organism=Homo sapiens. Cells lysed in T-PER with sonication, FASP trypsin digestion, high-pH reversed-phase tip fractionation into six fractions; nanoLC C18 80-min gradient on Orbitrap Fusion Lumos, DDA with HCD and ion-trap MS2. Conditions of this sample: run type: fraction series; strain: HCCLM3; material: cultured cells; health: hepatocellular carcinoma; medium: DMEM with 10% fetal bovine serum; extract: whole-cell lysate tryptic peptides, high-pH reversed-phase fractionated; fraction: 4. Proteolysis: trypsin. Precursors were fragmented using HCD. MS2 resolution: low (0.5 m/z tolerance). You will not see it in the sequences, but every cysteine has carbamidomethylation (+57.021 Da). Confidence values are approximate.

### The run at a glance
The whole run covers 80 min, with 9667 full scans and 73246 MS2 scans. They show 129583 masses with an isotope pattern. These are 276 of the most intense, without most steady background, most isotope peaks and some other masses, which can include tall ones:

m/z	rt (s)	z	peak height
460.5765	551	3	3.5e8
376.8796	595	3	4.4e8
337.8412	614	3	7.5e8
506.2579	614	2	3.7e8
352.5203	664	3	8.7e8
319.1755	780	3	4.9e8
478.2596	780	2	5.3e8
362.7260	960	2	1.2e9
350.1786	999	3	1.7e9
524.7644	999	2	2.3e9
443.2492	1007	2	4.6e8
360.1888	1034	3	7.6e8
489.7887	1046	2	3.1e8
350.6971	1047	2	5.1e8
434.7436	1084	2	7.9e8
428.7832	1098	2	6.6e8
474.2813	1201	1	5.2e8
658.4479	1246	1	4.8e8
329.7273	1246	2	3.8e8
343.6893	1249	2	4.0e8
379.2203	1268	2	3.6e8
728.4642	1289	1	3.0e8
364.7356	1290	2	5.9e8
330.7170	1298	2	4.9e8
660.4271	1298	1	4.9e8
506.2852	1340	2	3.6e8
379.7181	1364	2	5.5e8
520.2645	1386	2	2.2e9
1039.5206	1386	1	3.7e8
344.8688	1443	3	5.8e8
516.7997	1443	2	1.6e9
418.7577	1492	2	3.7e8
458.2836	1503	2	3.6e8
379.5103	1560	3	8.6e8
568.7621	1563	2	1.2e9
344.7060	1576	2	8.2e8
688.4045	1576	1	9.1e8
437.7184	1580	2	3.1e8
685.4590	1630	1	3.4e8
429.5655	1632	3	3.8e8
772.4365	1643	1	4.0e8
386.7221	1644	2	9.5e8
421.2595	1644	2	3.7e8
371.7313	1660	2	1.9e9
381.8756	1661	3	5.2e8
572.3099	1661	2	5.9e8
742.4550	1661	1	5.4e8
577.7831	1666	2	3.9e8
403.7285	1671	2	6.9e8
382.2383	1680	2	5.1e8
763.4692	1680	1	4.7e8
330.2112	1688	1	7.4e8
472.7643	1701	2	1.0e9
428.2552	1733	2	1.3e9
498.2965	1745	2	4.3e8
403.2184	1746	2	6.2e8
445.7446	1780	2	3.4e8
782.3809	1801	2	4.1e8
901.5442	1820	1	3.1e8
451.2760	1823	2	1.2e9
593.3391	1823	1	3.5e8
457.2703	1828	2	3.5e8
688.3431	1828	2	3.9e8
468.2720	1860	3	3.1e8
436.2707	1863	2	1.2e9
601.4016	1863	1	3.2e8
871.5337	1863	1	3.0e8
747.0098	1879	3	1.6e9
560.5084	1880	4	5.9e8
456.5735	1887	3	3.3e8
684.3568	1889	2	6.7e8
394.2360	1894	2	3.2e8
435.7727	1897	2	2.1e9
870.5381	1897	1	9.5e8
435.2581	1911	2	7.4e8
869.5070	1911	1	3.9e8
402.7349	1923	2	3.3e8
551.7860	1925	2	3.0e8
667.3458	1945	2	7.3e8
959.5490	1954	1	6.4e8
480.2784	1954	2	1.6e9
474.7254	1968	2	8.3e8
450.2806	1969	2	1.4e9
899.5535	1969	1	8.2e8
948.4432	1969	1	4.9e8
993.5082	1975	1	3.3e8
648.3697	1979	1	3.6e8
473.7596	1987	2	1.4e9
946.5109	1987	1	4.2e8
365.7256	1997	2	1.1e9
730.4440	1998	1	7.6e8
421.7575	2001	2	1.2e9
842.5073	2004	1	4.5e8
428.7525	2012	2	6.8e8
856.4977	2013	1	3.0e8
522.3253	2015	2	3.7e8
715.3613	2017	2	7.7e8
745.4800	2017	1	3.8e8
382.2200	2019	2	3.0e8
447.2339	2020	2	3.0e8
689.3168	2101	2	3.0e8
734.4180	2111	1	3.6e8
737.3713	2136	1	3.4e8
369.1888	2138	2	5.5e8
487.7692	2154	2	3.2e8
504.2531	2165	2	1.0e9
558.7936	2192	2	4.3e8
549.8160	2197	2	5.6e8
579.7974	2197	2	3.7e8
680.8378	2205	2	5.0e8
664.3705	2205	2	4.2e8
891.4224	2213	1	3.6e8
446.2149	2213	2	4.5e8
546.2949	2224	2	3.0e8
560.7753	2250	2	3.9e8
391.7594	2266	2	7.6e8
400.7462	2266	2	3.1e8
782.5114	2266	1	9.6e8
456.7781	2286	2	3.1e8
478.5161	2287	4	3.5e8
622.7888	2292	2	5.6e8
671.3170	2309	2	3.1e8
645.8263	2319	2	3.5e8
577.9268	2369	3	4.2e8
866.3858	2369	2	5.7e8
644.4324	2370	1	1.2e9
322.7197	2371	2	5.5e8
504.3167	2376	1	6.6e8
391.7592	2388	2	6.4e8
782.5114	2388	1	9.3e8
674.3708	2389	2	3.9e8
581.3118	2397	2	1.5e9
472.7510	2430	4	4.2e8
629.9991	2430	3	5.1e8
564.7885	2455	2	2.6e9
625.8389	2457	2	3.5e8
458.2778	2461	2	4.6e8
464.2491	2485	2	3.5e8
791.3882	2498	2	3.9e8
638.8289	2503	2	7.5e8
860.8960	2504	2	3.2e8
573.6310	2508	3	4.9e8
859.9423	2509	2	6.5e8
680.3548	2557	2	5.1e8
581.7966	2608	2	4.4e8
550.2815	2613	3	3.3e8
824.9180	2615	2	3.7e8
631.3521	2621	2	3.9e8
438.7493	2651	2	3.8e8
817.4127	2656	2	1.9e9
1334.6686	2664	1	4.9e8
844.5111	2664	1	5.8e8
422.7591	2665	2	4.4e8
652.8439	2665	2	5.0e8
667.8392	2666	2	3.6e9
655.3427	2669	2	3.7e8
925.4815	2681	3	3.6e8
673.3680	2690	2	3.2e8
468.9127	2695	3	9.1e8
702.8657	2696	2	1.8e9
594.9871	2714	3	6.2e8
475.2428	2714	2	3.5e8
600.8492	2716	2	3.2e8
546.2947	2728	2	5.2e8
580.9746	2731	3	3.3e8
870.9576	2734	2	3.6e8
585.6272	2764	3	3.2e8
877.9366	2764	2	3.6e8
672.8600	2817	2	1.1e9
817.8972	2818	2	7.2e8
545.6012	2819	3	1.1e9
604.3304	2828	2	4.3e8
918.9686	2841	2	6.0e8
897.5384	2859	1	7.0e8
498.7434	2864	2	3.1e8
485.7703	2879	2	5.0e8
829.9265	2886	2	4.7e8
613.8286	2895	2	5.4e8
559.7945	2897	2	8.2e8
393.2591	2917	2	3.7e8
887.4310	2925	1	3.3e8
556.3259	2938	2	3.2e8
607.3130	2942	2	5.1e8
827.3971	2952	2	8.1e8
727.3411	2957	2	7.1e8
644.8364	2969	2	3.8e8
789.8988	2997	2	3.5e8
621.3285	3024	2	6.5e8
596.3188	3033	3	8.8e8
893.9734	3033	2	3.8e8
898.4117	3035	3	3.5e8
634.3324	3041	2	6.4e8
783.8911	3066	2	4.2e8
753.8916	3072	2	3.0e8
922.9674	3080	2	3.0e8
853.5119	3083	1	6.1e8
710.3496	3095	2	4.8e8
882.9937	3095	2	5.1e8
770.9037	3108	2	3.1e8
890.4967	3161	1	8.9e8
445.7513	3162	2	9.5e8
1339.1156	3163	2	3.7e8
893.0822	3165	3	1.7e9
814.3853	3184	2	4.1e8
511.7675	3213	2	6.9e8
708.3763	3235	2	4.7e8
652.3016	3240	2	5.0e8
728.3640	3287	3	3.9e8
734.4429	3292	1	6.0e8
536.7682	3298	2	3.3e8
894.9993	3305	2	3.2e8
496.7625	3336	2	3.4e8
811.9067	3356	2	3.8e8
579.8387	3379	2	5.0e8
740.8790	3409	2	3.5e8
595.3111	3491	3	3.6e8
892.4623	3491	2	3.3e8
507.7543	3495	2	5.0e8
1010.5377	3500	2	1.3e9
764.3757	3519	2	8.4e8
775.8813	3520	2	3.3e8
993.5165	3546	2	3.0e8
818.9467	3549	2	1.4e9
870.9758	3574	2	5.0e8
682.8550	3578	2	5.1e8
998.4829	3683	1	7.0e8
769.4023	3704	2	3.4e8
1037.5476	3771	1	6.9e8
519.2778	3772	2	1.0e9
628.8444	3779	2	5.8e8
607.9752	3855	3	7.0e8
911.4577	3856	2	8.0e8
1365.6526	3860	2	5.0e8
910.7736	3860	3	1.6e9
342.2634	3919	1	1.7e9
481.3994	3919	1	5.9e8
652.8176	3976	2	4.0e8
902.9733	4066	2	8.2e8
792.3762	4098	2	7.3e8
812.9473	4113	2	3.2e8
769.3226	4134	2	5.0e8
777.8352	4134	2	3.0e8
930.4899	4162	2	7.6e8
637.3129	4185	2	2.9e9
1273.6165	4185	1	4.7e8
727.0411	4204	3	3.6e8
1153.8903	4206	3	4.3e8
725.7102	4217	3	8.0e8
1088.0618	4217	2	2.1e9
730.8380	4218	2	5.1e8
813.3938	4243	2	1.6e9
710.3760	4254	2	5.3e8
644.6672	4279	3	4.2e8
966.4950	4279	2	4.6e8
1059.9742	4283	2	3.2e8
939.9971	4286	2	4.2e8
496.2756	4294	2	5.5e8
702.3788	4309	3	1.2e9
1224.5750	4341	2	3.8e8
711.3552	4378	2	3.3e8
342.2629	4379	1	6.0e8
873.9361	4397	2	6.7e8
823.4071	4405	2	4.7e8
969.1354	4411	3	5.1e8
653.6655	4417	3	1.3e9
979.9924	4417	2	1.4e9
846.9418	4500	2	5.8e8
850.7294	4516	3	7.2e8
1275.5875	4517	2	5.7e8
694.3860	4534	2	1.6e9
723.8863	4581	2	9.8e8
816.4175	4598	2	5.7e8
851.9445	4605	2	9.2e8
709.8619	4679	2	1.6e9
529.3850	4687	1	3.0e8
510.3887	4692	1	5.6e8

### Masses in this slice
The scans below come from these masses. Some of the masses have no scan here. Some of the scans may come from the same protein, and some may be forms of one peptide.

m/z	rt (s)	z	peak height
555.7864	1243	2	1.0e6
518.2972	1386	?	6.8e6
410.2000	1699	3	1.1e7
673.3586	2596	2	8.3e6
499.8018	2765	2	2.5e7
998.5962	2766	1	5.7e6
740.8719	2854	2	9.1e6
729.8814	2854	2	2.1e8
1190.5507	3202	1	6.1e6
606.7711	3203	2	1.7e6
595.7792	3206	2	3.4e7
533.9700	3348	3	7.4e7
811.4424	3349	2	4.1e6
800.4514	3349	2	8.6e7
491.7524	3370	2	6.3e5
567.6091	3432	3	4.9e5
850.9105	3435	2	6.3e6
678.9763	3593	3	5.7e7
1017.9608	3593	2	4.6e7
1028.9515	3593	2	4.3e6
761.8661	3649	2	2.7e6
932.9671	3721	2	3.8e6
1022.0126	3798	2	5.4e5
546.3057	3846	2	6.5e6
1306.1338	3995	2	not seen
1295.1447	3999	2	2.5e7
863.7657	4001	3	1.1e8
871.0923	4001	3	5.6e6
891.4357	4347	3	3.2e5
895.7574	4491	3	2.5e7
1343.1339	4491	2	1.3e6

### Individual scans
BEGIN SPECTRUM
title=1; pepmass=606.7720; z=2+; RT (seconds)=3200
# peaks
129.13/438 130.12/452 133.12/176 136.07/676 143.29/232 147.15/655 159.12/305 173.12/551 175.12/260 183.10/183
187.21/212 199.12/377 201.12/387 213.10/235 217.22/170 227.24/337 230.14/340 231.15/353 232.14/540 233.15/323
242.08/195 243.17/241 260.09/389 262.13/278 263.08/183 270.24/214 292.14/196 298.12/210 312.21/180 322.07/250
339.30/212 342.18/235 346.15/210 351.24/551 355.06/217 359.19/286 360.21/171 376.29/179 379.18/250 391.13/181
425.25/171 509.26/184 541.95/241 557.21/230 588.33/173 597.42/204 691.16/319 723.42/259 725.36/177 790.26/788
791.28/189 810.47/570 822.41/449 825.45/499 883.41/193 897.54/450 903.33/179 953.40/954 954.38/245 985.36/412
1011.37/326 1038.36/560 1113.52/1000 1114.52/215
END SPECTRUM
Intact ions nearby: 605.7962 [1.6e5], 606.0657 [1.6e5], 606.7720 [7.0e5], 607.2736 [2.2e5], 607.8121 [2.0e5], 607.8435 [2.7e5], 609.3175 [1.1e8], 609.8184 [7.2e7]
Top hit: VCMVYDLYK and a sodium ion in place of a proton (+21.982 Da), position not fixed by the fragments 90%
From: Bifunctional purine biosynthesis protein ATIC (ATIC, P31939)
Assignments: 147.15 [y1], 723.42 [y5], 822.41 [y6], 953.40 [y7], 1113.52 [y8], 557.21 [y8²⁺], 260.09 [b2], 391.13 [b3], 790.26 [b6], 903.33 [b7], 129.13 [y1-H2O], 292.14 [y2-H2O], 242.08 [b2-H2O], 232.14 [a2], 136.07 [imm. Y], 791.28 [b6 13C], 954.38 [y7 13C], 1114.52 [y8 13C]

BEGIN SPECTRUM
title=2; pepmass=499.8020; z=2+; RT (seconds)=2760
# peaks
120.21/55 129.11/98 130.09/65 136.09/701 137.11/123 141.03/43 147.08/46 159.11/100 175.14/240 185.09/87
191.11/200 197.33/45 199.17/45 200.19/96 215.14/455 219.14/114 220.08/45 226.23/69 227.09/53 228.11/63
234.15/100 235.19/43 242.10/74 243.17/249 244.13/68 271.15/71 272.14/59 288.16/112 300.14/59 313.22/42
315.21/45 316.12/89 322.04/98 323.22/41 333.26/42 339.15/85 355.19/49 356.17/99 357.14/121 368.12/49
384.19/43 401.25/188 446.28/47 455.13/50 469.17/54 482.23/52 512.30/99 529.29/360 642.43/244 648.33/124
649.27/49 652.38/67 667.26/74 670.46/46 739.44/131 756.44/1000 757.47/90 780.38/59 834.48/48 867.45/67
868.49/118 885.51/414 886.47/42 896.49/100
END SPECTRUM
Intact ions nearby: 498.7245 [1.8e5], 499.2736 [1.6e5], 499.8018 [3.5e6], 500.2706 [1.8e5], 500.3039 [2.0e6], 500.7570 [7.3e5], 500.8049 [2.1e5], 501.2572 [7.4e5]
Top hit: LENLQIIR 99%
From: Epidermal growth factor receptor (EGFR, P00533)
Assignments: 175.14 [y1], 288.16 [y2], 401.25 [y3], 529.29 [y4], 642.43 [y5], 322.04 [y5²⁺], 756.44 [y6], 885.51 [y7], 243.17 [b2], 357.14 [b3], 271.15 [y2-NH3], 384.19 [y3-NH3], 512.30 [y4-NH3], 739.44 [y6-NH3], 867.45 [y7-H2O], 868.49 [y7-NH3], 339.15 [b3-H2O], 215.14 [a2], 757.47 [y6 13C], 886.47 [y7 13C]

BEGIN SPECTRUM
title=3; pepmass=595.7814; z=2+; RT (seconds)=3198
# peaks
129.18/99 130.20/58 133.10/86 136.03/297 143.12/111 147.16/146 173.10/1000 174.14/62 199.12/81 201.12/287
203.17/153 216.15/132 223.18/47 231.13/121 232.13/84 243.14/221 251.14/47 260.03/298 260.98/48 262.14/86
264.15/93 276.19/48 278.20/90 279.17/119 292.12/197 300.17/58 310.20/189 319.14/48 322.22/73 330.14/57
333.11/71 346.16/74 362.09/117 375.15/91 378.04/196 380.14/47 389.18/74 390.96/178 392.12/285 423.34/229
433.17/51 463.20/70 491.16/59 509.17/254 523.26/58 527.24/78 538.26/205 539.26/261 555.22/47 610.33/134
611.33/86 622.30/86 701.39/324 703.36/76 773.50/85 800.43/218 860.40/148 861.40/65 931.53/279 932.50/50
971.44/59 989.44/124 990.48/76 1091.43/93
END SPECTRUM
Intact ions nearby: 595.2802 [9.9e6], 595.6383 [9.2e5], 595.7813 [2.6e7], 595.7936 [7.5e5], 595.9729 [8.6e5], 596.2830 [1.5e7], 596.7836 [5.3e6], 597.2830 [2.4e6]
Compared with scan 1, this peptide measures about 21.98 Da lighter. The peaks in common include that scan's b2 and y1. Shifted by that mass: that scan's y5 to 701.39, y6 to 800.43, y7 to 931.53, y8 to 1091.43.
Top hit: VCMVYDLYK 99%
From: Bifunctional purine biosynthesis protein ATIC (ATIC, P31939)
Assignments: 147.16 [y1], 310.20 [y2], 423.34 [y3], 538.26 [y4], 701.39 [y5], 800.43 [y6], 931.53 [y7], 1091.43 [y8], 260.03 [b2], 129.18 [y1-H2O], 292.12 [y2-H2O], 243.14 [b2-NH3], 136.03 [imm. Y], 932.50 [y7 13C]

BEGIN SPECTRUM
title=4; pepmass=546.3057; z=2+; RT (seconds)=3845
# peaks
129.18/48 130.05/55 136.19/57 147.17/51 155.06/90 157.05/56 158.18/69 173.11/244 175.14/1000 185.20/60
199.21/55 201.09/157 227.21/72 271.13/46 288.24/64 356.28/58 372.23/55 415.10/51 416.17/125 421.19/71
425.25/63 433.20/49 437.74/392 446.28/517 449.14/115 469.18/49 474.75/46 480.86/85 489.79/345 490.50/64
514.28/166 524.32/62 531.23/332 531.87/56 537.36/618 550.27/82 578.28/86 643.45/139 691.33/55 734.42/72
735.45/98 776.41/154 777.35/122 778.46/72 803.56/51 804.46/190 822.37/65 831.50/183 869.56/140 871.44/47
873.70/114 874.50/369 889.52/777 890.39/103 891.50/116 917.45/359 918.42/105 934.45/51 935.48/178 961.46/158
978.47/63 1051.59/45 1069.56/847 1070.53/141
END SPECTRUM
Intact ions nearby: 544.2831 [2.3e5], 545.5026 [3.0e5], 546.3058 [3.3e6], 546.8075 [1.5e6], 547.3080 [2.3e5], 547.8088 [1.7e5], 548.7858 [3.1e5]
Top hit: LSPEELLLR with a sodium ion in place of a proton (+21.982 Da) (unlocalised) 90%
From: Plastin-3 (PLS3, P13797) (or a close relative)
Assignments: 175.14 [y1], 288.24 [y2], 514.28 [y4], 643.45 [y5], 891.50 [y7], 446.28 [y7²⁺], 978.47 [y8], 489.79 [y8²⁺], 201.09 [b2], 449.14 [b4], 578.28 [b5], 691.33 [b6], 804.46 [b7], 917.45 [b8], 157.05 [y1-H2O], 158.18 [y1-NH3], 271.13 [y2-NH3], 874.50 [y7-NH3], 961.46 [y8-NH3], 480.86 [y8-H2O²⁺], 173.11 [a2], 421.19 [a4], 550.27 [a5], 776.41 [y6-H2O or a7], 537.36 [prec-H2O²⁺], 918.42 [b8 13C]

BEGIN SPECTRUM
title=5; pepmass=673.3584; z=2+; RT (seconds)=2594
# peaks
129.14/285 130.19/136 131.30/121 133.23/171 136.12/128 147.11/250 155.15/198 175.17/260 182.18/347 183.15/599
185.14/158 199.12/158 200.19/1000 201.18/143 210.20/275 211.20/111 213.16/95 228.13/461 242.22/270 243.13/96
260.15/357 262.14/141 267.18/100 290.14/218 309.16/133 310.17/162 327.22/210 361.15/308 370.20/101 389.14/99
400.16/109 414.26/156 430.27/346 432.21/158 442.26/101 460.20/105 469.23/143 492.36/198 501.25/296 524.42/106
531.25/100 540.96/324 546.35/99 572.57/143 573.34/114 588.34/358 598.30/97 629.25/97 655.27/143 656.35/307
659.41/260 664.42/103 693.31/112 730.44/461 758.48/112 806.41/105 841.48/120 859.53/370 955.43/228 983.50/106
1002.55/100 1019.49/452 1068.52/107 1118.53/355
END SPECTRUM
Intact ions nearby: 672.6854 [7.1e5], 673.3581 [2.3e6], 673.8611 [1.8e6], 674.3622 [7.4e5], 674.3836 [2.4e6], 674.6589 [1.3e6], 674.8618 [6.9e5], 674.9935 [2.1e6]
Top hit: QVVCEAASAGLLK 99%
From: Nuclear receptor subfamily 0 group B member 1 (NR0B1, P51843)
Assignments: 147.11 [y1], 260.15 [y2], 430.27 [y4], 501.25 [y5], 588.34 [y6], 659.41 [y7], 730.44 [y8], 859.53 [y9], 1019.49 [y10], 1118.53 [y11], 228.13 [b2], 327.22 [b3], 758.48 [b7], 129.14 [y1-H2O], 242.22 [y2-H2O], 841.48 [y9-H2O], 210.20 [b2-H2O], 309.16 [b3-H2O], 310.17 [b3-NH3], 469.23 [b4-H2O], 598.30 [b5-H2O], 955.43 [b10-H2O], 1068.52 [b11-H2O], 200.19 [a2], 664.42 [prec-H2O²⁺]

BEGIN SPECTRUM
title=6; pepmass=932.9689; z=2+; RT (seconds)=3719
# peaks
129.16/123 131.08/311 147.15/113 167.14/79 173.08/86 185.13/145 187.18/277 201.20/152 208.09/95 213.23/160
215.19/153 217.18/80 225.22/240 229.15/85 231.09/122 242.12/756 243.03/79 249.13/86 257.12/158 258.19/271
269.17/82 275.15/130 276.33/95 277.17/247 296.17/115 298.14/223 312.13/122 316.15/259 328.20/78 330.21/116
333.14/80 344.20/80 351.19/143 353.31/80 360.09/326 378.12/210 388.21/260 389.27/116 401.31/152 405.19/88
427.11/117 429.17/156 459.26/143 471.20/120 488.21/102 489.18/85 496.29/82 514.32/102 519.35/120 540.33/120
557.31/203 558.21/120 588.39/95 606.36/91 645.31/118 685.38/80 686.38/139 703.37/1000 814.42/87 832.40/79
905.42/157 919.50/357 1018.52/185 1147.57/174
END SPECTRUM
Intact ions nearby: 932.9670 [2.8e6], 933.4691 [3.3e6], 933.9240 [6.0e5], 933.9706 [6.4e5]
Top hit: LQFETVEVSEPSMLQK 99%
From: Nuclear receptor subfamily 0 group B member 1 (NR0B1, P51843)
Assignments: 147.15 [y1], 275.15 [y2], 388.21 [y3], 519.35 [y4], 606.36 [y5], 703.37 [y6], 832.40 [y7], 919.50 [y8], 1018.52 [y9], 1147.57 [y10], 242.12 [b2], 389.27 [b3], 257.12 [y2-H2O], 258.19 [y2-NH3], 685.38 [y6-H2O], 686.38 [y6-NH3], 814.42 [y7-H2O]

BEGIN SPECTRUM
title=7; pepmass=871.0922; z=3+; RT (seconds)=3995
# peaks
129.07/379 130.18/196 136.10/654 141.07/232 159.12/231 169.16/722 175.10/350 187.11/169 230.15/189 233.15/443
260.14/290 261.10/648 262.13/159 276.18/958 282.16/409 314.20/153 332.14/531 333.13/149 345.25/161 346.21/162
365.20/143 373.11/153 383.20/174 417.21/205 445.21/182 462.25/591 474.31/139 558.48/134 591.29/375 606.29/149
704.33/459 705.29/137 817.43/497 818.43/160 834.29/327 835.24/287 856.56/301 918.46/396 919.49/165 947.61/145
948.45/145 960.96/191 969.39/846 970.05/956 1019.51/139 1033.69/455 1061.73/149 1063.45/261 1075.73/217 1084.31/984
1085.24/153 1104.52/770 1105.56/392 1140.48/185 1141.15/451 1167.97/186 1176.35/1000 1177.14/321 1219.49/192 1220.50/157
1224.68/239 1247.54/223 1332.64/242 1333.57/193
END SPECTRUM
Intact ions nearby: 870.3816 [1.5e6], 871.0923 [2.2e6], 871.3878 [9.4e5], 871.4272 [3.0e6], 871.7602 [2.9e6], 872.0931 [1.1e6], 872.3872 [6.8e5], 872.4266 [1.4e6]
Top hit: YPALTKPENQDIDWTLLEGETR with a sodium ion in place of a proton (+21.982 Da) (unlocalised) 90%
From: Plastin-3 (PLS3, P13797)
Assignments: 175.10 [y1], 276.18 [y2], 462.25 [y4], 591.29 [y5], 704.33 [y6], 817.43 [y7], 918.46 [y8], 1104.52 [y9], 1219.49 [y10], 1332.64 [y11], 856.56 [y14²⁺], 969.39 [y16²⁺], 1033.69 [y17²⁺], 1084.31 [y18²⁺], 1140.48 [y19²⁺], 1176.35 [y20²⁺], 1224.68 [y21²⁺], 261.10 [b2], 332.14 [b3], 445.21 [b4], 1075.73 [b18²⁺], 314.20 [b3-H2O], 233.15 [a2], 417.21 [a4], 136.10 [imm. Y], 159.12 [imm. W], 705.29 [y6 13C], 818.43 [y7 13C], 919.49 [y8 13C], 1105.56 [y9 13C], 1220.50 [y10 13C], 1333.57 [y11 13C]

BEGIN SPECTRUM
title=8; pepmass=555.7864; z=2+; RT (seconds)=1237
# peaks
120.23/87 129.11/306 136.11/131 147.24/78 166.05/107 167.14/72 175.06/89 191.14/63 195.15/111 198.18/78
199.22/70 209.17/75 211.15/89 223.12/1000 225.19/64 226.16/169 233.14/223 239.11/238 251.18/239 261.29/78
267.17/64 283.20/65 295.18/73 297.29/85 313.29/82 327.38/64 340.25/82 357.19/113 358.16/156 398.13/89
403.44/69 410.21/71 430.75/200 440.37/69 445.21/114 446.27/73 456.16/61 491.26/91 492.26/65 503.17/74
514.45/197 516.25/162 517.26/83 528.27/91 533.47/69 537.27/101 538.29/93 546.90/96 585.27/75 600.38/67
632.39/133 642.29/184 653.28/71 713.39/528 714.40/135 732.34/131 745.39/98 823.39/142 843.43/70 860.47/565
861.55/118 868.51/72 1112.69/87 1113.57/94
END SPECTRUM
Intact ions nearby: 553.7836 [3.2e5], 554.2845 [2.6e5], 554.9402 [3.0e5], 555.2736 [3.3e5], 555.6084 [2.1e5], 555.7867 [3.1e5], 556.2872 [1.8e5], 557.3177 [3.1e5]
Top hit: SYFAQRPGGK 99%
From: Nuclear receptor subfamily 0 group B member 1 (NR0B1, P51843)
Assignments: 147.24 [y1], 261.29 [y3], 358.16 [y4], 514.45 [y5], 642.29 [y6], 713.39 [y7], 357.19 [y7²⁺], 860.47 [y8], 430.75 [y8²⁺], 251.18 [b2], 398.13 [b3], 129.11 [y1-H2O], 340.25 [y4-H2O], 843.43 [y8-NH3], 233.14 [b2-H2O], 223.12 [a2], 546.90 [prec-H2O²⁺], 120.23 [imm. F], 136.11 [imm. Y], 714.40 [y7 13C], 861.55 [y8 13C]

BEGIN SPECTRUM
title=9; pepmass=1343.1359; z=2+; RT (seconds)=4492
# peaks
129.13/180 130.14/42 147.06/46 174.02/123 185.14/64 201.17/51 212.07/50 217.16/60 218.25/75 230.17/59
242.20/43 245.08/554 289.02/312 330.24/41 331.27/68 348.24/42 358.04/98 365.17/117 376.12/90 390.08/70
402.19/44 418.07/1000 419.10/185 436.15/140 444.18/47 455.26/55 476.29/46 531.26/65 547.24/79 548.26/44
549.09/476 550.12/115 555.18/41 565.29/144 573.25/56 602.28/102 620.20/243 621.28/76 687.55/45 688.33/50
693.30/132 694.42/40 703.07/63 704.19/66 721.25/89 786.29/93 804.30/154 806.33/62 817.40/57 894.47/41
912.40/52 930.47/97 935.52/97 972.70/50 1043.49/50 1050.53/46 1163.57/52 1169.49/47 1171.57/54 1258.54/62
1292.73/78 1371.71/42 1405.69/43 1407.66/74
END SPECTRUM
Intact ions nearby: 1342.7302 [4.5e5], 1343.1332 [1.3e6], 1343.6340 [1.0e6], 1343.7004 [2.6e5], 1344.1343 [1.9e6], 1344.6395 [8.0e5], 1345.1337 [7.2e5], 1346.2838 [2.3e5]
Top hit: [Acetyl]-MDEMATTQISKDELDELKEAFAK 99%
From: Plastin-3 (PLS3, P13797)
Assignments: 147.06 [y1], 218.25 [y2], 365.17 [y3], 436.15 [y4], 565.29 [y5], 693.30 [y6], 806.33 [y7], 935.52 [y8], 1050.53 [y9], 1163.57 [y10], 1292.73 [y11], 1407.66 [y12], 174.02 [b1], 289.02 [b2], 418.07 [b3], 549.09 [b4], 620.20 [b5], 721.25 [b6], 129.13 [y1-H2O], 201.17 [y2-NH3], 348.24 [y3-NH3], 547.24 [y5-H2O], 531.26 [b4-H2O], 602.28 [b5-H2O], 804.30 [b7-H2O], 390.08 [a3], 419.10 [b3 13C], 550.12 [b4 13C], 621.28 [b5 13C], 694.42 [y6 13C]

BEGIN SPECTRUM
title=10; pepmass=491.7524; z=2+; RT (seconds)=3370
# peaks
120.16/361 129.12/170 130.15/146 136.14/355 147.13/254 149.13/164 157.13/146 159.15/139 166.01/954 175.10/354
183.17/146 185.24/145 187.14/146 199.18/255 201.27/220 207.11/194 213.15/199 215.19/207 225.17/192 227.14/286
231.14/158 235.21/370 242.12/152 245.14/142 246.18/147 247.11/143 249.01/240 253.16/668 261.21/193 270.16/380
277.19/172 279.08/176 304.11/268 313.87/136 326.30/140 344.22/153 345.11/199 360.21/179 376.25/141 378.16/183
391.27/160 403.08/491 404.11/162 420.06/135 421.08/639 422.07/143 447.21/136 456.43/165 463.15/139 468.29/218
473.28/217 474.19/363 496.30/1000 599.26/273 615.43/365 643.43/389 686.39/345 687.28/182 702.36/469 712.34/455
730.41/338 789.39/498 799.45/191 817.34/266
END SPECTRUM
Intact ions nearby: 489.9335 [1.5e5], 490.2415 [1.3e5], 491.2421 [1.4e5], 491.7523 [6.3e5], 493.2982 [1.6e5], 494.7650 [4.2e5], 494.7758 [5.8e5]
Top hit: RIPEFSSF 99%
From: Aspartate--tRNA ligase, mitochondrial (DARS2, Q6PI48)
Assignments: 166.01 [y1], 253.16 [y2], 270.16 [b2], 496.30 [b4], 643.43 [b5], 730.41 [b6], 817.34 [b7], 712.34 [b6-H2O], 799.45 [b7-H2O], 129.12 [a1], 242.12 [a2], 120.16 [imm. F]

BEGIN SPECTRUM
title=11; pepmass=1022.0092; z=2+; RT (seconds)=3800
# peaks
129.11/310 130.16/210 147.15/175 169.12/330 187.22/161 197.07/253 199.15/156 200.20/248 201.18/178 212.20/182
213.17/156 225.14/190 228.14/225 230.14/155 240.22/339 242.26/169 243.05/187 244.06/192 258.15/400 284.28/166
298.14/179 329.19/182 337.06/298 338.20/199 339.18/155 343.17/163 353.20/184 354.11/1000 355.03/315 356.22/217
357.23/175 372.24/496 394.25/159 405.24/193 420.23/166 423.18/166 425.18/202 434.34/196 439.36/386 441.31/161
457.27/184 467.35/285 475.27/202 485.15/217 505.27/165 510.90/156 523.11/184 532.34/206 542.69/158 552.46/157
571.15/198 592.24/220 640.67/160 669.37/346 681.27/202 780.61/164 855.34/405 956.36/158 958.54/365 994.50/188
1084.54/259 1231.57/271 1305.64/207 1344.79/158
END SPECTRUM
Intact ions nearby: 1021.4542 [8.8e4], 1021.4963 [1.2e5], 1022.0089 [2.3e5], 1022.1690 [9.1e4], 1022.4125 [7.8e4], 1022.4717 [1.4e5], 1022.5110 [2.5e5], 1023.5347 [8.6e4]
Top hit: EQNLITLFNDGEHSQGLK 99%
From: Erythroid differentiation-related factor 1 (EDRF1, Q3B7T1)
Assignments: 147.15 [y1], 532.34 [y5], 669.37 [y6], 855.34 [y8], 1084.54 [y10], 542.69 [y10²⁺], 1231.57 [y11], 1344.79 [y12], 258.15 [b2], 372.24 [b3], 485.15 [b4], 129.11 [y1-H2O], 242.26 [y2-H2O], 240.22 [b2-H2O], 354.11 [b3-H2O], 230.14 [a2], 457.27 [a4], 355.03 [b3-H2O 13C]

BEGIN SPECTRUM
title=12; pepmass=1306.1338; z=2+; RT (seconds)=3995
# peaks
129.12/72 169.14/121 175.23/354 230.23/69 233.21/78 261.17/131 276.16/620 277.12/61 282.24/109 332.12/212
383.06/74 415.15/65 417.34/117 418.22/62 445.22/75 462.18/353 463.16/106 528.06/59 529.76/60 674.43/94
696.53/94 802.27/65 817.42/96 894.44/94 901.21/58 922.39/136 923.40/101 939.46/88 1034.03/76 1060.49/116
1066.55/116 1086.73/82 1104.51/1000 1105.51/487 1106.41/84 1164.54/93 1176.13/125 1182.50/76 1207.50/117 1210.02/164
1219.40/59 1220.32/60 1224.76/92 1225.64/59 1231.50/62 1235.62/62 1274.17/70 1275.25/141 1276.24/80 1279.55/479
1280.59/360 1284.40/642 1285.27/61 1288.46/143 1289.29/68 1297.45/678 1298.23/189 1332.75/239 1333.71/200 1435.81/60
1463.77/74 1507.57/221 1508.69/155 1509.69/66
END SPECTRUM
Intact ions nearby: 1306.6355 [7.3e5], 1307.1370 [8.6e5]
Same neutral mass as scan 7, at another charge and at about the same time. A modification may sit on another residue here, which would move the fragments between the two sites. Recurring here: that scan's y1, y2, y4, y7, y9, y11, y20²⁺ and y21²⁺.
Top hit: YPALTKPENQDIDWTLLEGETR plus a sodium ion in place of a proton (+21.982 Da), site not determined 90%
From: Plastin-3 (PLS3, P13797)
Assignments: 175.23 [y1], 276.16 [y2], 462.18 [y4], 817.42 [y7], 1104.51 [y9], 1332.75 [y11], 1176.13 [y20²⁺], 1224.76 [y21²⁺], 261.17 [b2], 332.12 [b3], 674.43 [b6], 922.39 [b8], 1164.54 [b10], 1279.55 [b11], 1507.57 [b13], 233.21 [a2], 417.34 [a4], 894.44 [a8], 1297.45 [prec-H2O²⁺], 463.16 [y4 13C], 923.40 [b8 13C], 1105.51 [y9 13C], 1280.59 [b11 13C], 1333.71 [y11 13C], 1508.69 [b13 13C]

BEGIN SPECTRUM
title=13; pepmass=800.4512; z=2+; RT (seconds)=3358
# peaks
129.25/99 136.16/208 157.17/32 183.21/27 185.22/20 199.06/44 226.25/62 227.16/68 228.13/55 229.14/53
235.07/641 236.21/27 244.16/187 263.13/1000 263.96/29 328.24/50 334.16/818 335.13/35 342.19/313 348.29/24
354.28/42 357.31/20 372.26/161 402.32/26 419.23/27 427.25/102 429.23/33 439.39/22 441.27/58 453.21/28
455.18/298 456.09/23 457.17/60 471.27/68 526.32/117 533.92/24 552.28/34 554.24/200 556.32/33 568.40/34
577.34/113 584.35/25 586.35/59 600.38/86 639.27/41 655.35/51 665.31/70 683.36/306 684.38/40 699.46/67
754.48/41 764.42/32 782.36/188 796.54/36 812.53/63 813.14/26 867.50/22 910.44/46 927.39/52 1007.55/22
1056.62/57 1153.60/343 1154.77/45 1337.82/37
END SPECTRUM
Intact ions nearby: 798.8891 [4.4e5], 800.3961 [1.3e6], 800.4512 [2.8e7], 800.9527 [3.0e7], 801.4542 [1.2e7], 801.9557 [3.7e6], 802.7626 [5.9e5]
Top hit: VYALPEDLVEVKPK 99%
From: Plastin-3 (PLS3, P13797)
Assignments: 244.16 [y2], 372.26 [y3], 471.27 [y4], 600.38 [y5], 699.46 [y6], 812.53 [y7], 1056.62 [y9], 1153.60 [y10], 577.34 [y10²⁺], 1337.82 [y12], 263.13 [b2], 334.16 [b3], 226.25 [y2-H2O], 227.16 [y2-NH3], 354.28 [y3-H2O], 910.44 [y8-NH3], 455.18 [y8-H2O²⁺], 429.23 [b4-H2O], 526.32 [b5-H2O], 655.35 [b6-H2O], 235.07 [a2], 419.23 [a4], 136.16 [imm. Y], 1154.77 [y10 13C]

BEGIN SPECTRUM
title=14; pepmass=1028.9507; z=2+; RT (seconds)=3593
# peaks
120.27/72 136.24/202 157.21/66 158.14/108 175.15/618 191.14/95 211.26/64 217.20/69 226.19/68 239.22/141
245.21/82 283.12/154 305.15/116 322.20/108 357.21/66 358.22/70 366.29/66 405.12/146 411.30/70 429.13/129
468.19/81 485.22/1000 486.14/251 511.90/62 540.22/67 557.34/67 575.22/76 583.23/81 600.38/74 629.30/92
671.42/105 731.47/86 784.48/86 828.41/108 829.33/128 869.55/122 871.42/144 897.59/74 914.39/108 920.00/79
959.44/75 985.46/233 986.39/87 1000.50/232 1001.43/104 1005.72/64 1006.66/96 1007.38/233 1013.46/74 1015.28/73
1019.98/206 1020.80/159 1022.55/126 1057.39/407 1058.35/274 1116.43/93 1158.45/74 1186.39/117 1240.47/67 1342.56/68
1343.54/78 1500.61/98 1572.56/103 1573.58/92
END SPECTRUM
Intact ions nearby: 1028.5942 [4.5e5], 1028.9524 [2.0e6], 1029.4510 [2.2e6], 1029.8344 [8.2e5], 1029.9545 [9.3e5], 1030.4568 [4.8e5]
Top hit: AFTHTAQYDEAISDYFR with a sodium ion in place of a proton (+21.982 Da); the site is not settled 90%
From: Bifunctional purine biosynthesis protein ATIC (ATIC, P31939)
Assignments: 175.15 [y1], 322.20 [y2], 485.22 [y3], 600.38 [y4], 871.42 [y7], 1000.50 [y8], 869.55 [y14²⁺], 920.00 [y15²⁺], 629.30 [b6], 1057.39 [b9], 1186.39 [b10], 1572.56 [b14], 157.21 [y1-H2O], 158.14 [y1-NH3], 305.15 [y2-NH3], 468.19 [y3-NH3], 583.23 [y4-NH3], 540.22 [b5-H2O], 1240.47 [b11-NH3], 191.14 [a2], 429.13 [a4], 1158.45 [a10], 1342.56 [a12], 1019.98 [prec-H2O²⁺], 120.27 [imm. F], 136.24 [imm. Y], 486.14 [y3 13C], 1001.43 [y8 13C], 1058.35 [b9 13C], 1573.58 [b14 13C]

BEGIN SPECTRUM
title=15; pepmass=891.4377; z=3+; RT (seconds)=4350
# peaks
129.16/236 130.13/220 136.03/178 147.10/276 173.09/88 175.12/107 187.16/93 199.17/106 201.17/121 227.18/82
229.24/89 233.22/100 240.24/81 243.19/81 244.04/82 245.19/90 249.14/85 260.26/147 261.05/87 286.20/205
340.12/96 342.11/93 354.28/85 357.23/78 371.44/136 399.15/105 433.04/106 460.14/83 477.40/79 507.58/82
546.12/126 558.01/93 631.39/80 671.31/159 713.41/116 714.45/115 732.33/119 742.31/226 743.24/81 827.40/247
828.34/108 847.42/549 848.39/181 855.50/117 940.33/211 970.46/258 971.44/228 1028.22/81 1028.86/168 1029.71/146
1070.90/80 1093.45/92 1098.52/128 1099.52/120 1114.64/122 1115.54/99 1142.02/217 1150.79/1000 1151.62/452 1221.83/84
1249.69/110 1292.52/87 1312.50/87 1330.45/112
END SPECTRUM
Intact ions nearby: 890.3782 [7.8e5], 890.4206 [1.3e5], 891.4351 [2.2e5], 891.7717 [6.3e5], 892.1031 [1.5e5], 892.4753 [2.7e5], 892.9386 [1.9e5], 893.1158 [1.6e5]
Top hit: RAEISNAIDQYVTGTIGEDEDLIK and a sodium ion in place of a proton (+21.982 Da), position not fixed by the fragments 90%
From: Bifunctional purine biosynthesis protein ATIC (ATIC, P31939)
Assignments: 147.10 [y1], 260.26 [y2], 187.16 [y3²⁺], 732.33 [y6], 940.33 [y8], 1312.50 [y12], 357.23 [b3], 671.31 [b6], 742.31 [b7], 855.50 [b8], 970.46 [b9], 1098.52 [b10], 631.39 [b11²⁺], 1150.79 [b21²⁺], 1249.69 [y23-H2O²⁺], 340.12 [b3-NH3], 827.40 [a8], 129.16 [a1 or y1-H2O], 136.03 [imm. Y], 743.24 [b7 13C]

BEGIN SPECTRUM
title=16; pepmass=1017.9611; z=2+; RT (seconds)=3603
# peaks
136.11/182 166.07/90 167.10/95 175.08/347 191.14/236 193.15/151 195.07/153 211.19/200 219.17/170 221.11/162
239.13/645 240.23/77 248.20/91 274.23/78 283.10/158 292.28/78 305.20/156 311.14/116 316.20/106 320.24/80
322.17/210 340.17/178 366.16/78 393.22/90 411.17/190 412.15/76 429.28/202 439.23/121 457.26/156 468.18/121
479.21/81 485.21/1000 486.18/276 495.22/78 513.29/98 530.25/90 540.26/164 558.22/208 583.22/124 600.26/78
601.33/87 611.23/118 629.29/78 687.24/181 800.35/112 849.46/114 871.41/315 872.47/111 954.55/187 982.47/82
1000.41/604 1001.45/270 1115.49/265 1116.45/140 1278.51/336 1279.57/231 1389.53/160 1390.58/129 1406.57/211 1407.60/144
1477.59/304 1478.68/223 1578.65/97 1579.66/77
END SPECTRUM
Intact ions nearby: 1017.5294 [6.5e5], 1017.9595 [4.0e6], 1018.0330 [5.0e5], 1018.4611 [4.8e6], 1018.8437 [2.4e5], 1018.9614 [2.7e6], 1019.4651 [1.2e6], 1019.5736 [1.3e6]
Against scan 14, the neutral mass is about 21.98 Da lighter. Recurring here: scan 14's b6, y1, y2, y3, y4, y7 and y8.
Top hit: AFTHTAQYDEAISDYFR 99%
From: Bifunctional purine biosynthesis protein ATIC (ATIC, P31939)
Assignments: 175.08 [y1], 322.17 [y2], 485.21 [y3], 600.26 [y4], 687.24 [y5], 800.35 [y6], 871.41 [y7], 1000.41 [y8], 1115.49 [y9], 1278.51 [y10], 1406.57 [y11], 1477.59 [y12], 1578.65 [y13], 219.17 [b2], 320.24 [b3], 457.26 [b4], 558.22 [b5], 629.29 [b6], 305.20 [y2-NH3], 468.18 [y3-NH3], 583.22 [y4-NH3], 1389.53 [y11-NH3], 439.23 [b4-H2O], 540.26 [b5-H2O], 611.23 [b6-H2O], 191.14 [a2], 292.28 [a3], 429.28 [a4], 530.25 [a5], 601.33 [a6], 982.47 [y16²⁺ or y8-H2O], 136.11 [imm. Y], 486.18 [y3 13C], 872.47 [y7 13C], 1001.45 [y8 13C], 1116.45 [y9 13C], 1279.57 [y10 13C], 1390.58 [y11-NH3 13C], 1407.60 [y11 13C], 1478.68 [y12 13C], 1579.66 [y13 13C]

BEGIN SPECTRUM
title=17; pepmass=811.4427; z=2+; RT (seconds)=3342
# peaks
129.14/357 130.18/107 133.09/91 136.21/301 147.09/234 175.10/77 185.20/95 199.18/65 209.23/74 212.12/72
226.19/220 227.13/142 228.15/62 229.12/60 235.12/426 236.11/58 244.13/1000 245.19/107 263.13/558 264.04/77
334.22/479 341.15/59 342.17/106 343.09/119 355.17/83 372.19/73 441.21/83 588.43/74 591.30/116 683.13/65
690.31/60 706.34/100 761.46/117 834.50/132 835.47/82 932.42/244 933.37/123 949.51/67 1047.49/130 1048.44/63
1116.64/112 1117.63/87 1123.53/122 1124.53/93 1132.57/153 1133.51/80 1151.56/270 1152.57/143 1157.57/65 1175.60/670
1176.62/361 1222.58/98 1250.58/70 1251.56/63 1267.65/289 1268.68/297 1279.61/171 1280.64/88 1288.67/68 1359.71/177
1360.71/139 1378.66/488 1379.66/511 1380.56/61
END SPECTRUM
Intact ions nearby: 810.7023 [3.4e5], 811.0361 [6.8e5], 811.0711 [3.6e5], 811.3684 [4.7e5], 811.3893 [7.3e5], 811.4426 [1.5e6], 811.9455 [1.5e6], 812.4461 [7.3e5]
Relative to scan 13, the neutral mass is about 21.98 Da heavier. Recurring here: scan 13's b2, b3, y2 and y3. Shifted by that mass, divided by the ion's charge: that scan's y7 to 834.50, y10 to 1175.60, y10²⁺ to 588.43, y12 to 1359.71.
Top hit: VYALPEDLVEVKPK, carrying a sodium ion in place of a proton (+21.982 Da) at an undetermined site 90%
From: Plastin-3 (PLS3, P13797)
Assignments: 147.09 [y1], 244.13 [y2], 372.19 [y3], 834.50 [y7], 949.51 [y8], 1175.60 [y10], 588.43 [y10²⁺], 1288.67 [y11], 1359.71 [y12], 263.13 [b2], 334.22 [b3], 1151.56 [b10], 1250.58 [b11], 1378.66 [b12], 129.14 [y1-H2O], 226.19 [y2-H2O], 355.17 [y3-NH3], 932.42 [y8-NH3], 1157.57 [y10-H2O], 235.12 [a2], 1123.53 [a10], 1222.58 [a11], 136.21 [imm. Y], 835.47 [y7 13C], 933.37 [y8-NH3 13C], 1152.57 [b10 13C], 1176.62 [y10 13C], 1251.56 [b11 13C], 1379.66 [b12 13C]

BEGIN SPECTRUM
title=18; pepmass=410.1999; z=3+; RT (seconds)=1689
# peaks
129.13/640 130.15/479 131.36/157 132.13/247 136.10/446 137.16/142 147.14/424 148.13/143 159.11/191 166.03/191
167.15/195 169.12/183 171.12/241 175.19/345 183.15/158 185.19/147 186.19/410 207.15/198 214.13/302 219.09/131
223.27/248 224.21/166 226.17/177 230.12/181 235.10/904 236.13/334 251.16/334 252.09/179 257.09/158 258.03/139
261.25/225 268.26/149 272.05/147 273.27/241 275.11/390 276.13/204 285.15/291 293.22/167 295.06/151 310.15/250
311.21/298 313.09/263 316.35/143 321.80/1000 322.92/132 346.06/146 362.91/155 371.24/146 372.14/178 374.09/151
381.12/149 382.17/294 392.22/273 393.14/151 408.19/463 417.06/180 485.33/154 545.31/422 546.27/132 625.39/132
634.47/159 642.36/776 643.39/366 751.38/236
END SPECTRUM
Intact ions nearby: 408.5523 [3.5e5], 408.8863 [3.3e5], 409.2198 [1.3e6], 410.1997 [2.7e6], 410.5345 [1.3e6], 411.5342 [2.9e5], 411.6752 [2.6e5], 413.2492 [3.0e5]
Top hit: no reliable match

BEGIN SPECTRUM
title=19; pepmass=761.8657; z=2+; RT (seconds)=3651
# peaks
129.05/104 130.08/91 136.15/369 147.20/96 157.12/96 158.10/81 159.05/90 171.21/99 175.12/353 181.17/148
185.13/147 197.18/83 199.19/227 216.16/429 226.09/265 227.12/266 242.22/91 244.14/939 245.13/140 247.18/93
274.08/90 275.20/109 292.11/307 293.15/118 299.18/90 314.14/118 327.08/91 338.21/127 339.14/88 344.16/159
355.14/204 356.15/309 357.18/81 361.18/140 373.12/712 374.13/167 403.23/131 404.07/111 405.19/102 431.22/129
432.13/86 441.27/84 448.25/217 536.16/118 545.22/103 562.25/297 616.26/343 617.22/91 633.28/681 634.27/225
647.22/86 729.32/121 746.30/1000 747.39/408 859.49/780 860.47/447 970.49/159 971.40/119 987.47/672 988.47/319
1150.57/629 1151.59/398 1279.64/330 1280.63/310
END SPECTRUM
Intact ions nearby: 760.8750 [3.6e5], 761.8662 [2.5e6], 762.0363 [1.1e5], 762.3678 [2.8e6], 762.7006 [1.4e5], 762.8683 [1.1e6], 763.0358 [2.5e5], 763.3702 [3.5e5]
Top hit: NEEYQILANSWR 99%
From: Dolichyl-diphosphooligosaccharide--protein glycosyltransferase subunit TUSC3 (TUSC3, Q13454)
Assignments: 175.12 [y1], 361.18 [y2], 448.25 [y3], 562.25 [y4], 633.28 [y5], 746.30 [y6], 859.49 [y7], 987.47 [y8], 1150.57 [y9], 1279.64 [y10], 244.14 [b2], 373.12 [b3], 536.16 [b4], 157.12 [y1-H2O], 344.16 [y2-NH3], 431.22 [y3-NH3], 545.22 [y4-NH3], 616.26 [y5-NH3], 729.32 [y6-NH3], 970.49 [y8-NH3], 226.09 [b2-H2O], 227.12 [b2-NH3], 355.14 [b3-H2O], 356.15 [b3-NH3], 647.22 [b5-NH3], 216.16 [a2], 136.15 [imm. Y], 159.05 [imm. W], 357.18 [b3-NH3 13C], 374.13 [b3 13C], 617.22 [y5-NH3 13C], 634.27 [y5 13C], 747.39 [y6 13C], 860.47 [y7 13C], 971.40 [y8-NH3 13C], 988.47 [y8 13C], 1151.59 [y9 13C], 1280.63 [y10 13C]

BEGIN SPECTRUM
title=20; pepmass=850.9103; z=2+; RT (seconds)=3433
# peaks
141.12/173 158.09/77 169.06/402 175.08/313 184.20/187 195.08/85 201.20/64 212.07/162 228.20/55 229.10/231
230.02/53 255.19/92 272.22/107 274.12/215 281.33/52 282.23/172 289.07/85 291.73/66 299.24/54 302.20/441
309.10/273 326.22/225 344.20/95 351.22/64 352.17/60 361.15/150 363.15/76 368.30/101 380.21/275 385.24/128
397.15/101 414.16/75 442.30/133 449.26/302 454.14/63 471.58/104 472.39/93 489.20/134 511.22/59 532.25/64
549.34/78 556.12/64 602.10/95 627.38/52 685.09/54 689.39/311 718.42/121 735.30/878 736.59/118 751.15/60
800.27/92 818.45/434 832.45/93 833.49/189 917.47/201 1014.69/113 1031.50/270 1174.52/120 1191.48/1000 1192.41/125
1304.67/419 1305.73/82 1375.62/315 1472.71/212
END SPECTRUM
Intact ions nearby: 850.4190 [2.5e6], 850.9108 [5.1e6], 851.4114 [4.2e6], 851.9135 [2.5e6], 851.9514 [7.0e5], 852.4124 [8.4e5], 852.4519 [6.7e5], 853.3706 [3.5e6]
Top hit: NNPALCNVESIQWR 99%
From: Epidermal growth factor receptor (EGFR, P00533)
Assignments: 175.08 [y1], 361.15 [y2], 489.20 [y3], 689.39 [y5], 818.45 [y6], 917.47 [y7], 1031.50 [y8], 1191.48 [y9], 1304.67 [y10], 1375.62 [y11], 1472.71 [y12], 229.10 [b2], 326.22 [b3], 397.15 [b4], 158.09 [y1-NH3], 344.20 [y2-NH3], 1174.52 [y9-NH3], 212.07 [b2-NH3], 309.10 [b3-NH3], 380.21 [b4-NH3], 201.20 [a2], 1192.41 [y9 13C], 1305.73 [y10 13C]

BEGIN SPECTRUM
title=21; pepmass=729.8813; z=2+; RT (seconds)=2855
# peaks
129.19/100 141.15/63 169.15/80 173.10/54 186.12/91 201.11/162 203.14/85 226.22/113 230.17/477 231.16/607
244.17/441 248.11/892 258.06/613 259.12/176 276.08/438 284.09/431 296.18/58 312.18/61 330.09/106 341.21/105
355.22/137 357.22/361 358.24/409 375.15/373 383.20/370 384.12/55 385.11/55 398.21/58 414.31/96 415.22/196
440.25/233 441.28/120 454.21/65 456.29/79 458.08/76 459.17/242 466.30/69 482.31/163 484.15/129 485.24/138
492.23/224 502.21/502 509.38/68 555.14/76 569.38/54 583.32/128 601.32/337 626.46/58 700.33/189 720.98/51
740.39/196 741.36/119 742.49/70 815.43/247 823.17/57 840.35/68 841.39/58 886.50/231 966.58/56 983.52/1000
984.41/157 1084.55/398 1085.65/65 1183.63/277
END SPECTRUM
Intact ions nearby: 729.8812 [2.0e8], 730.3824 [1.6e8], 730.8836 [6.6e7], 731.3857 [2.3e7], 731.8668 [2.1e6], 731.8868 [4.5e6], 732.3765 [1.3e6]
Top hit: QFVTPADVVSGNPK 99%
From: Plastin-3 (PLS3, P13797) (or a close relative)
Assignments: 244.17 [y2], 358.24 [y3], 415.22 [y4], 502.21 [y5], 601.32 [y6], 700.33 [y7], 815.43 [y8], 886.50 [y9], 983.52 [y10], 492.23 [y10²⁺], 1084.55 [y11], 1183.63 [y12], 276.08 [b2], 375.15 [b3], 129.19 [y1-H2O], 226.22 [y2-H2O], 341.21 [y3-NH3], 398.21 [y4-NH3], 484.15 [y5-H2O], 485.24 [y5-NH3], 966.58 [y10-NH3], 258.06 [b2-H2O], 357.22 [b3-H2O], 458.08 [b4-H2O], 459.17 [b4-NH3], 555.14 [b5-H2O], 626.46 [b6-H2O], 840.35 [b8-H2O], 248.11 [a2], 583.32 [y6-H2O or y12-H2O²⁺], 720.98 [prec-H2O²⁺], 984.41 [y10 13C], 1085.65 [y11 13C]

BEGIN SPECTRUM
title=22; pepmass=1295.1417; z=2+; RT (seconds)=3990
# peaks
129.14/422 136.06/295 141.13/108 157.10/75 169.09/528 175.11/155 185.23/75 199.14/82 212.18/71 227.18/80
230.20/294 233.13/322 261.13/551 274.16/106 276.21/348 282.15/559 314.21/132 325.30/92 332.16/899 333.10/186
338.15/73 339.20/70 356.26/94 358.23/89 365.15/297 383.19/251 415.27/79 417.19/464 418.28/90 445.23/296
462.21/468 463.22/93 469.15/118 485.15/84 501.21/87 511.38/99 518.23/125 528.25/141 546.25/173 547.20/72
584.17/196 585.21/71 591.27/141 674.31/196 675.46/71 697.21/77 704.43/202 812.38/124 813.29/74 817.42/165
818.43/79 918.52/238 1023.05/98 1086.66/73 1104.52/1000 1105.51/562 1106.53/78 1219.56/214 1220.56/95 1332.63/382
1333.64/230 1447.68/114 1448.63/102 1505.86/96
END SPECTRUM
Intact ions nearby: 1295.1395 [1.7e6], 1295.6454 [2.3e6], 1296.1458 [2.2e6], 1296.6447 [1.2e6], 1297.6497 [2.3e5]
Compared with scan 12, this peptide measures about 21.98 Da lighter. Shared peaks include that scan's b3, b6, y1, y2, y4, y7, y9 and y11.
Top hit: YPALTKPENQDIDWTLLEGETR 99%
From: Plastin-3 (PLS3, P13797)
Assignments: 175.11 [y1], 276.21 [y2], 462.21 [y4], 591.27 [y5], 704.43 [y6], 817.42 [y7], 918.52 [y8], 1104.52 [y9], 1219.56 [y10], 1332.63 [y11], 1447.68 [y12], 261.13 [b2], 332.16 [b3], 445.23 [b4], 546.25 [b5], 674.31 [b6], 157.10 [y1-H2O], 1086.66 [y9-H2O], 314.21 [b3-H2O], 528.25 [b5-H2O], 233.13 [a2], 417.19 [a4], 518.23 [a5], 463.22 [y4 13C], 547.20 [b5 13C], 675.46 [b6 13C], 818.43 [y7 13C], 1105.51 [y9 13C], 1220.56 [y10 13C], 1333.64 [y11 13C], 1448.63 [y12 13C]

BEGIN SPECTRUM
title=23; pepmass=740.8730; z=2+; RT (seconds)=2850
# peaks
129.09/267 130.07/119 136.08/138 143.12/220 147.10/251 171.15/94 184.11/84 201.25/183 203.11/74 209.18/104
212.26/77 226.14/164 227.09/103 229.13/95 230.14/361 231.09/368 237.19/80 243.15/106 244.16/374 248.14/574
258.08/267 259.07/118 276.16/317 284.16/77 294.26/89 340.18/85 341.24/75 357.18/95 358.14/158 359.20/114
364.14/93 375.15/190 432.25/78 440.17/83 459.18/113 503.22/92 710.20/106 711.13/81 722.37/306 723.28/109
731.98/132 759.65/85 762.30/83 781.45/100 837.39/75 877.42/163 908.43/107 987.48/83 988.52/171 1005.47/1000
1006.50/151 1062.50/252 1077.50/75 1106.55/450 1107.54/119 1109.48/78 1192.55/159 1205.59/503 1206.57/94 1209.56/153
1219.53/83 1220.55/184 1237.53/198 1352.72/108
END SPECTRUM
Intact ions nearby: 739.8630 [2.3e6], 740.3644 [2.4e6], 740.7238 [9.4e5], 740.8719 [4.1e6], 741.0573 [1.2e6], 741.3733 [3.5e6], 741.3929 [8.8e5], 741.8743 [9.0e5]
Against scan 21, this peptide measures about 21.98 Da heavier. Recurring here: scan 21's b2, b3 and y2. Moved by the same mass, divided by the ion's charge: that scan's y8 to 837.39, y9 to 908.43, y10 to 1005.47, y10²⁺ to 503.22, y11 to 1106.55.
Top hit: QFVTPADVVSGNPK, carrying a sodium ion in place of a proton (+21.982 Da) at an undetermined site 90%
From: Plastin-3 (PLS3, P13797) (or a close relative)
Assignments: 147.10 [y1], 244.16 [y2], 837.39 [y8], 908.43 [y9], 1005.47 [y10], 503.22 [y10²⁺], 1106.55 [y11], 1205.59 [y12], 1352.72 [y13], 276.16 [b2], 375.15 [b3], 781.45 [b7], 1237.53 [b12], 129.09 [y1-H2O], 226.14 [y2-H2O], 340.18 [y3-H2O], 987.48 [y10-H2O], 258.08 [b2-H2O], 357.18 [b3-H2O], 459.18 [b4-NH3], 1219.53 [b12-H2O], 1220.55 [b12-NH3], 248.14 [a2], 1209.56 [a12], 358.14 [y3 or b3-NH3], 731.98 [prec-H2O²⁺], 1006.50 [y10 13C], 1107.54 [y11 13C], 1206.57 [y12 13C]

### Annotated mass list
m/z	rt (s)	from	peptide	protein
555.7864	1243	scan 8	SYFAQRPGGK	NR0B1
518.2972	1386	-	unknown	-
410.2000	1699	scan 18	unknown	-
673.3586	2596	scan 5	QVVCEAASAGLLK	NR0B1
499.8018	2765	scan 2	LENLQIIR	EGFR
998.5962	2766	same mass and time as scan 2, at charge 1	LENLQIIR	EGFR
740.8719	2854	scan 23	QFVTPADVVSGNPK with a sodium ion in place of a proton (+21.982 Da) (unlocalised)	PLS3 (or a close relative)
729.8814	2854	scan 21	QFVTPADVVSGNPK	PLS3 (or a close relative)
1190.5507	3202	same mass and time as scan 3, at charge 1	VCMVYDLYK	ATIC
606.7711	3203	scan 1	VCMVYDLYK, carrying a sodium ion in place of a proton (+21.982 Da) at an undetermined site	ATIC
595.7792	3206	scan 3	VCMVYDLYK	ATIC
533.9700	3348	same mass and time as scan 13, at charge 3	VYALPEDLVEVKPK	PLS3
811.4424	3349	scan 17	VYALPEDLVEVKPK plus a sodium ion in place of a proton (+21.982 Da), site not determined	PLS3
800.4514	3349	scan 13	VYALPEDLVEVKPK	PLS3
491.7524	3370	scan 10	RIPEFSSF	DARS2
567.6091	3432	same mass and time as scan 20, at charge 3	NNPALCNVESIQWR	EGFR
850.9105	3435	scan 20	NNPALCNVESIQWR	EGFR
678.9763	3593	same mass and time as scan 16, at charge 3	AFTHTAQYDEAISDYFR	ATIC
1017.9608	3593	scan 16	AFTHTAQYDEAISDYFR	ATIC
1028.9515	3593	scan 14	AFTHTAQYDEAISDYFR + a sodium ion in place of a proton (+21.982 Da) (site open)	ATIC
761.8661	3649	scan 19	NEEYQILANSWR	TUSC3
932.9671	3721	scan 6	LQFETVEVSEPSMLQK	NR0B1
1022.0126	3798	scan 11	EQNLITLFNDGEHSQGLK	EDRF1
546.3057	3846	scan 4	LSPEELLLR with a sodium ion in place of a proton (+21.982 Da); the site is not settled	PLS3 (or a close relative)
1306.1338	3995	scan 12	YPALTKPENQDIDWTLLEGETR and a sodium ion in place of a proton (+21.982 Da), position not fixed by the fragments	PLS3
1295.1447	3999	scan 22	YPALTKPENQDIDWTLLEGETR	PLS3
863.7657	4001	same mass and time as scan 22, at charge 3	YPALTKPENQDIDWTLLEGETR	PLS3
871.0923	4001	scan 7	YPALTKPENQDIDWTLLEGETR with a sodium ion in place of a proton (+21.982 Da) (unlocalised)	PLS3
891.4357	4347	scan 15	RAEISNAIDQYVTGTIGEDEDLIK + a sodium ion in place of a proton (+21.982 Da) (site open)	ATIC
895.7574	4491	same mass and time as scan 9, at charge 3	[Acetyl]-MDEMATTQISKDELDELKEAFAK	PLS3
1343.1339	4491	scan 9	[Acetyl]-MDEMATTQISKDELDELKEAFAK	PLS3

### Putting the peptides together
- Scans 1, 3, 14, 15 and 16: 3 peptides of Bifunctional purine biosynthesis protein ATIC (ATIC, P31939). These scans cover residues 178-194, 286-294 and 484-507 of its 592 residues.
- Scans 2 and 20: 2 peptides of Epidermal growth factor receptor (EGFR, P00533). These scans cover residues 101-108 and 152-165 of its 1210 residues.
- Scans 4, 7, 9, 12, 13, 17, 21, 22 and 23: 5 peptides of Plastin-3 (PLS3, P13797). These scans cover residues 1-23, 267-275, 351-364, 377-398 and 600-613 of its 630 residues. 2 of the peptides could also come from a close relative.
- Scans 5, 6 and 8: 3 peptides of Nuclear receptor subfamily 0 group B member 1 (NR0B1, P51843). These scans cover residues 175-184, 252-264 and 304-319 of its 470 residues.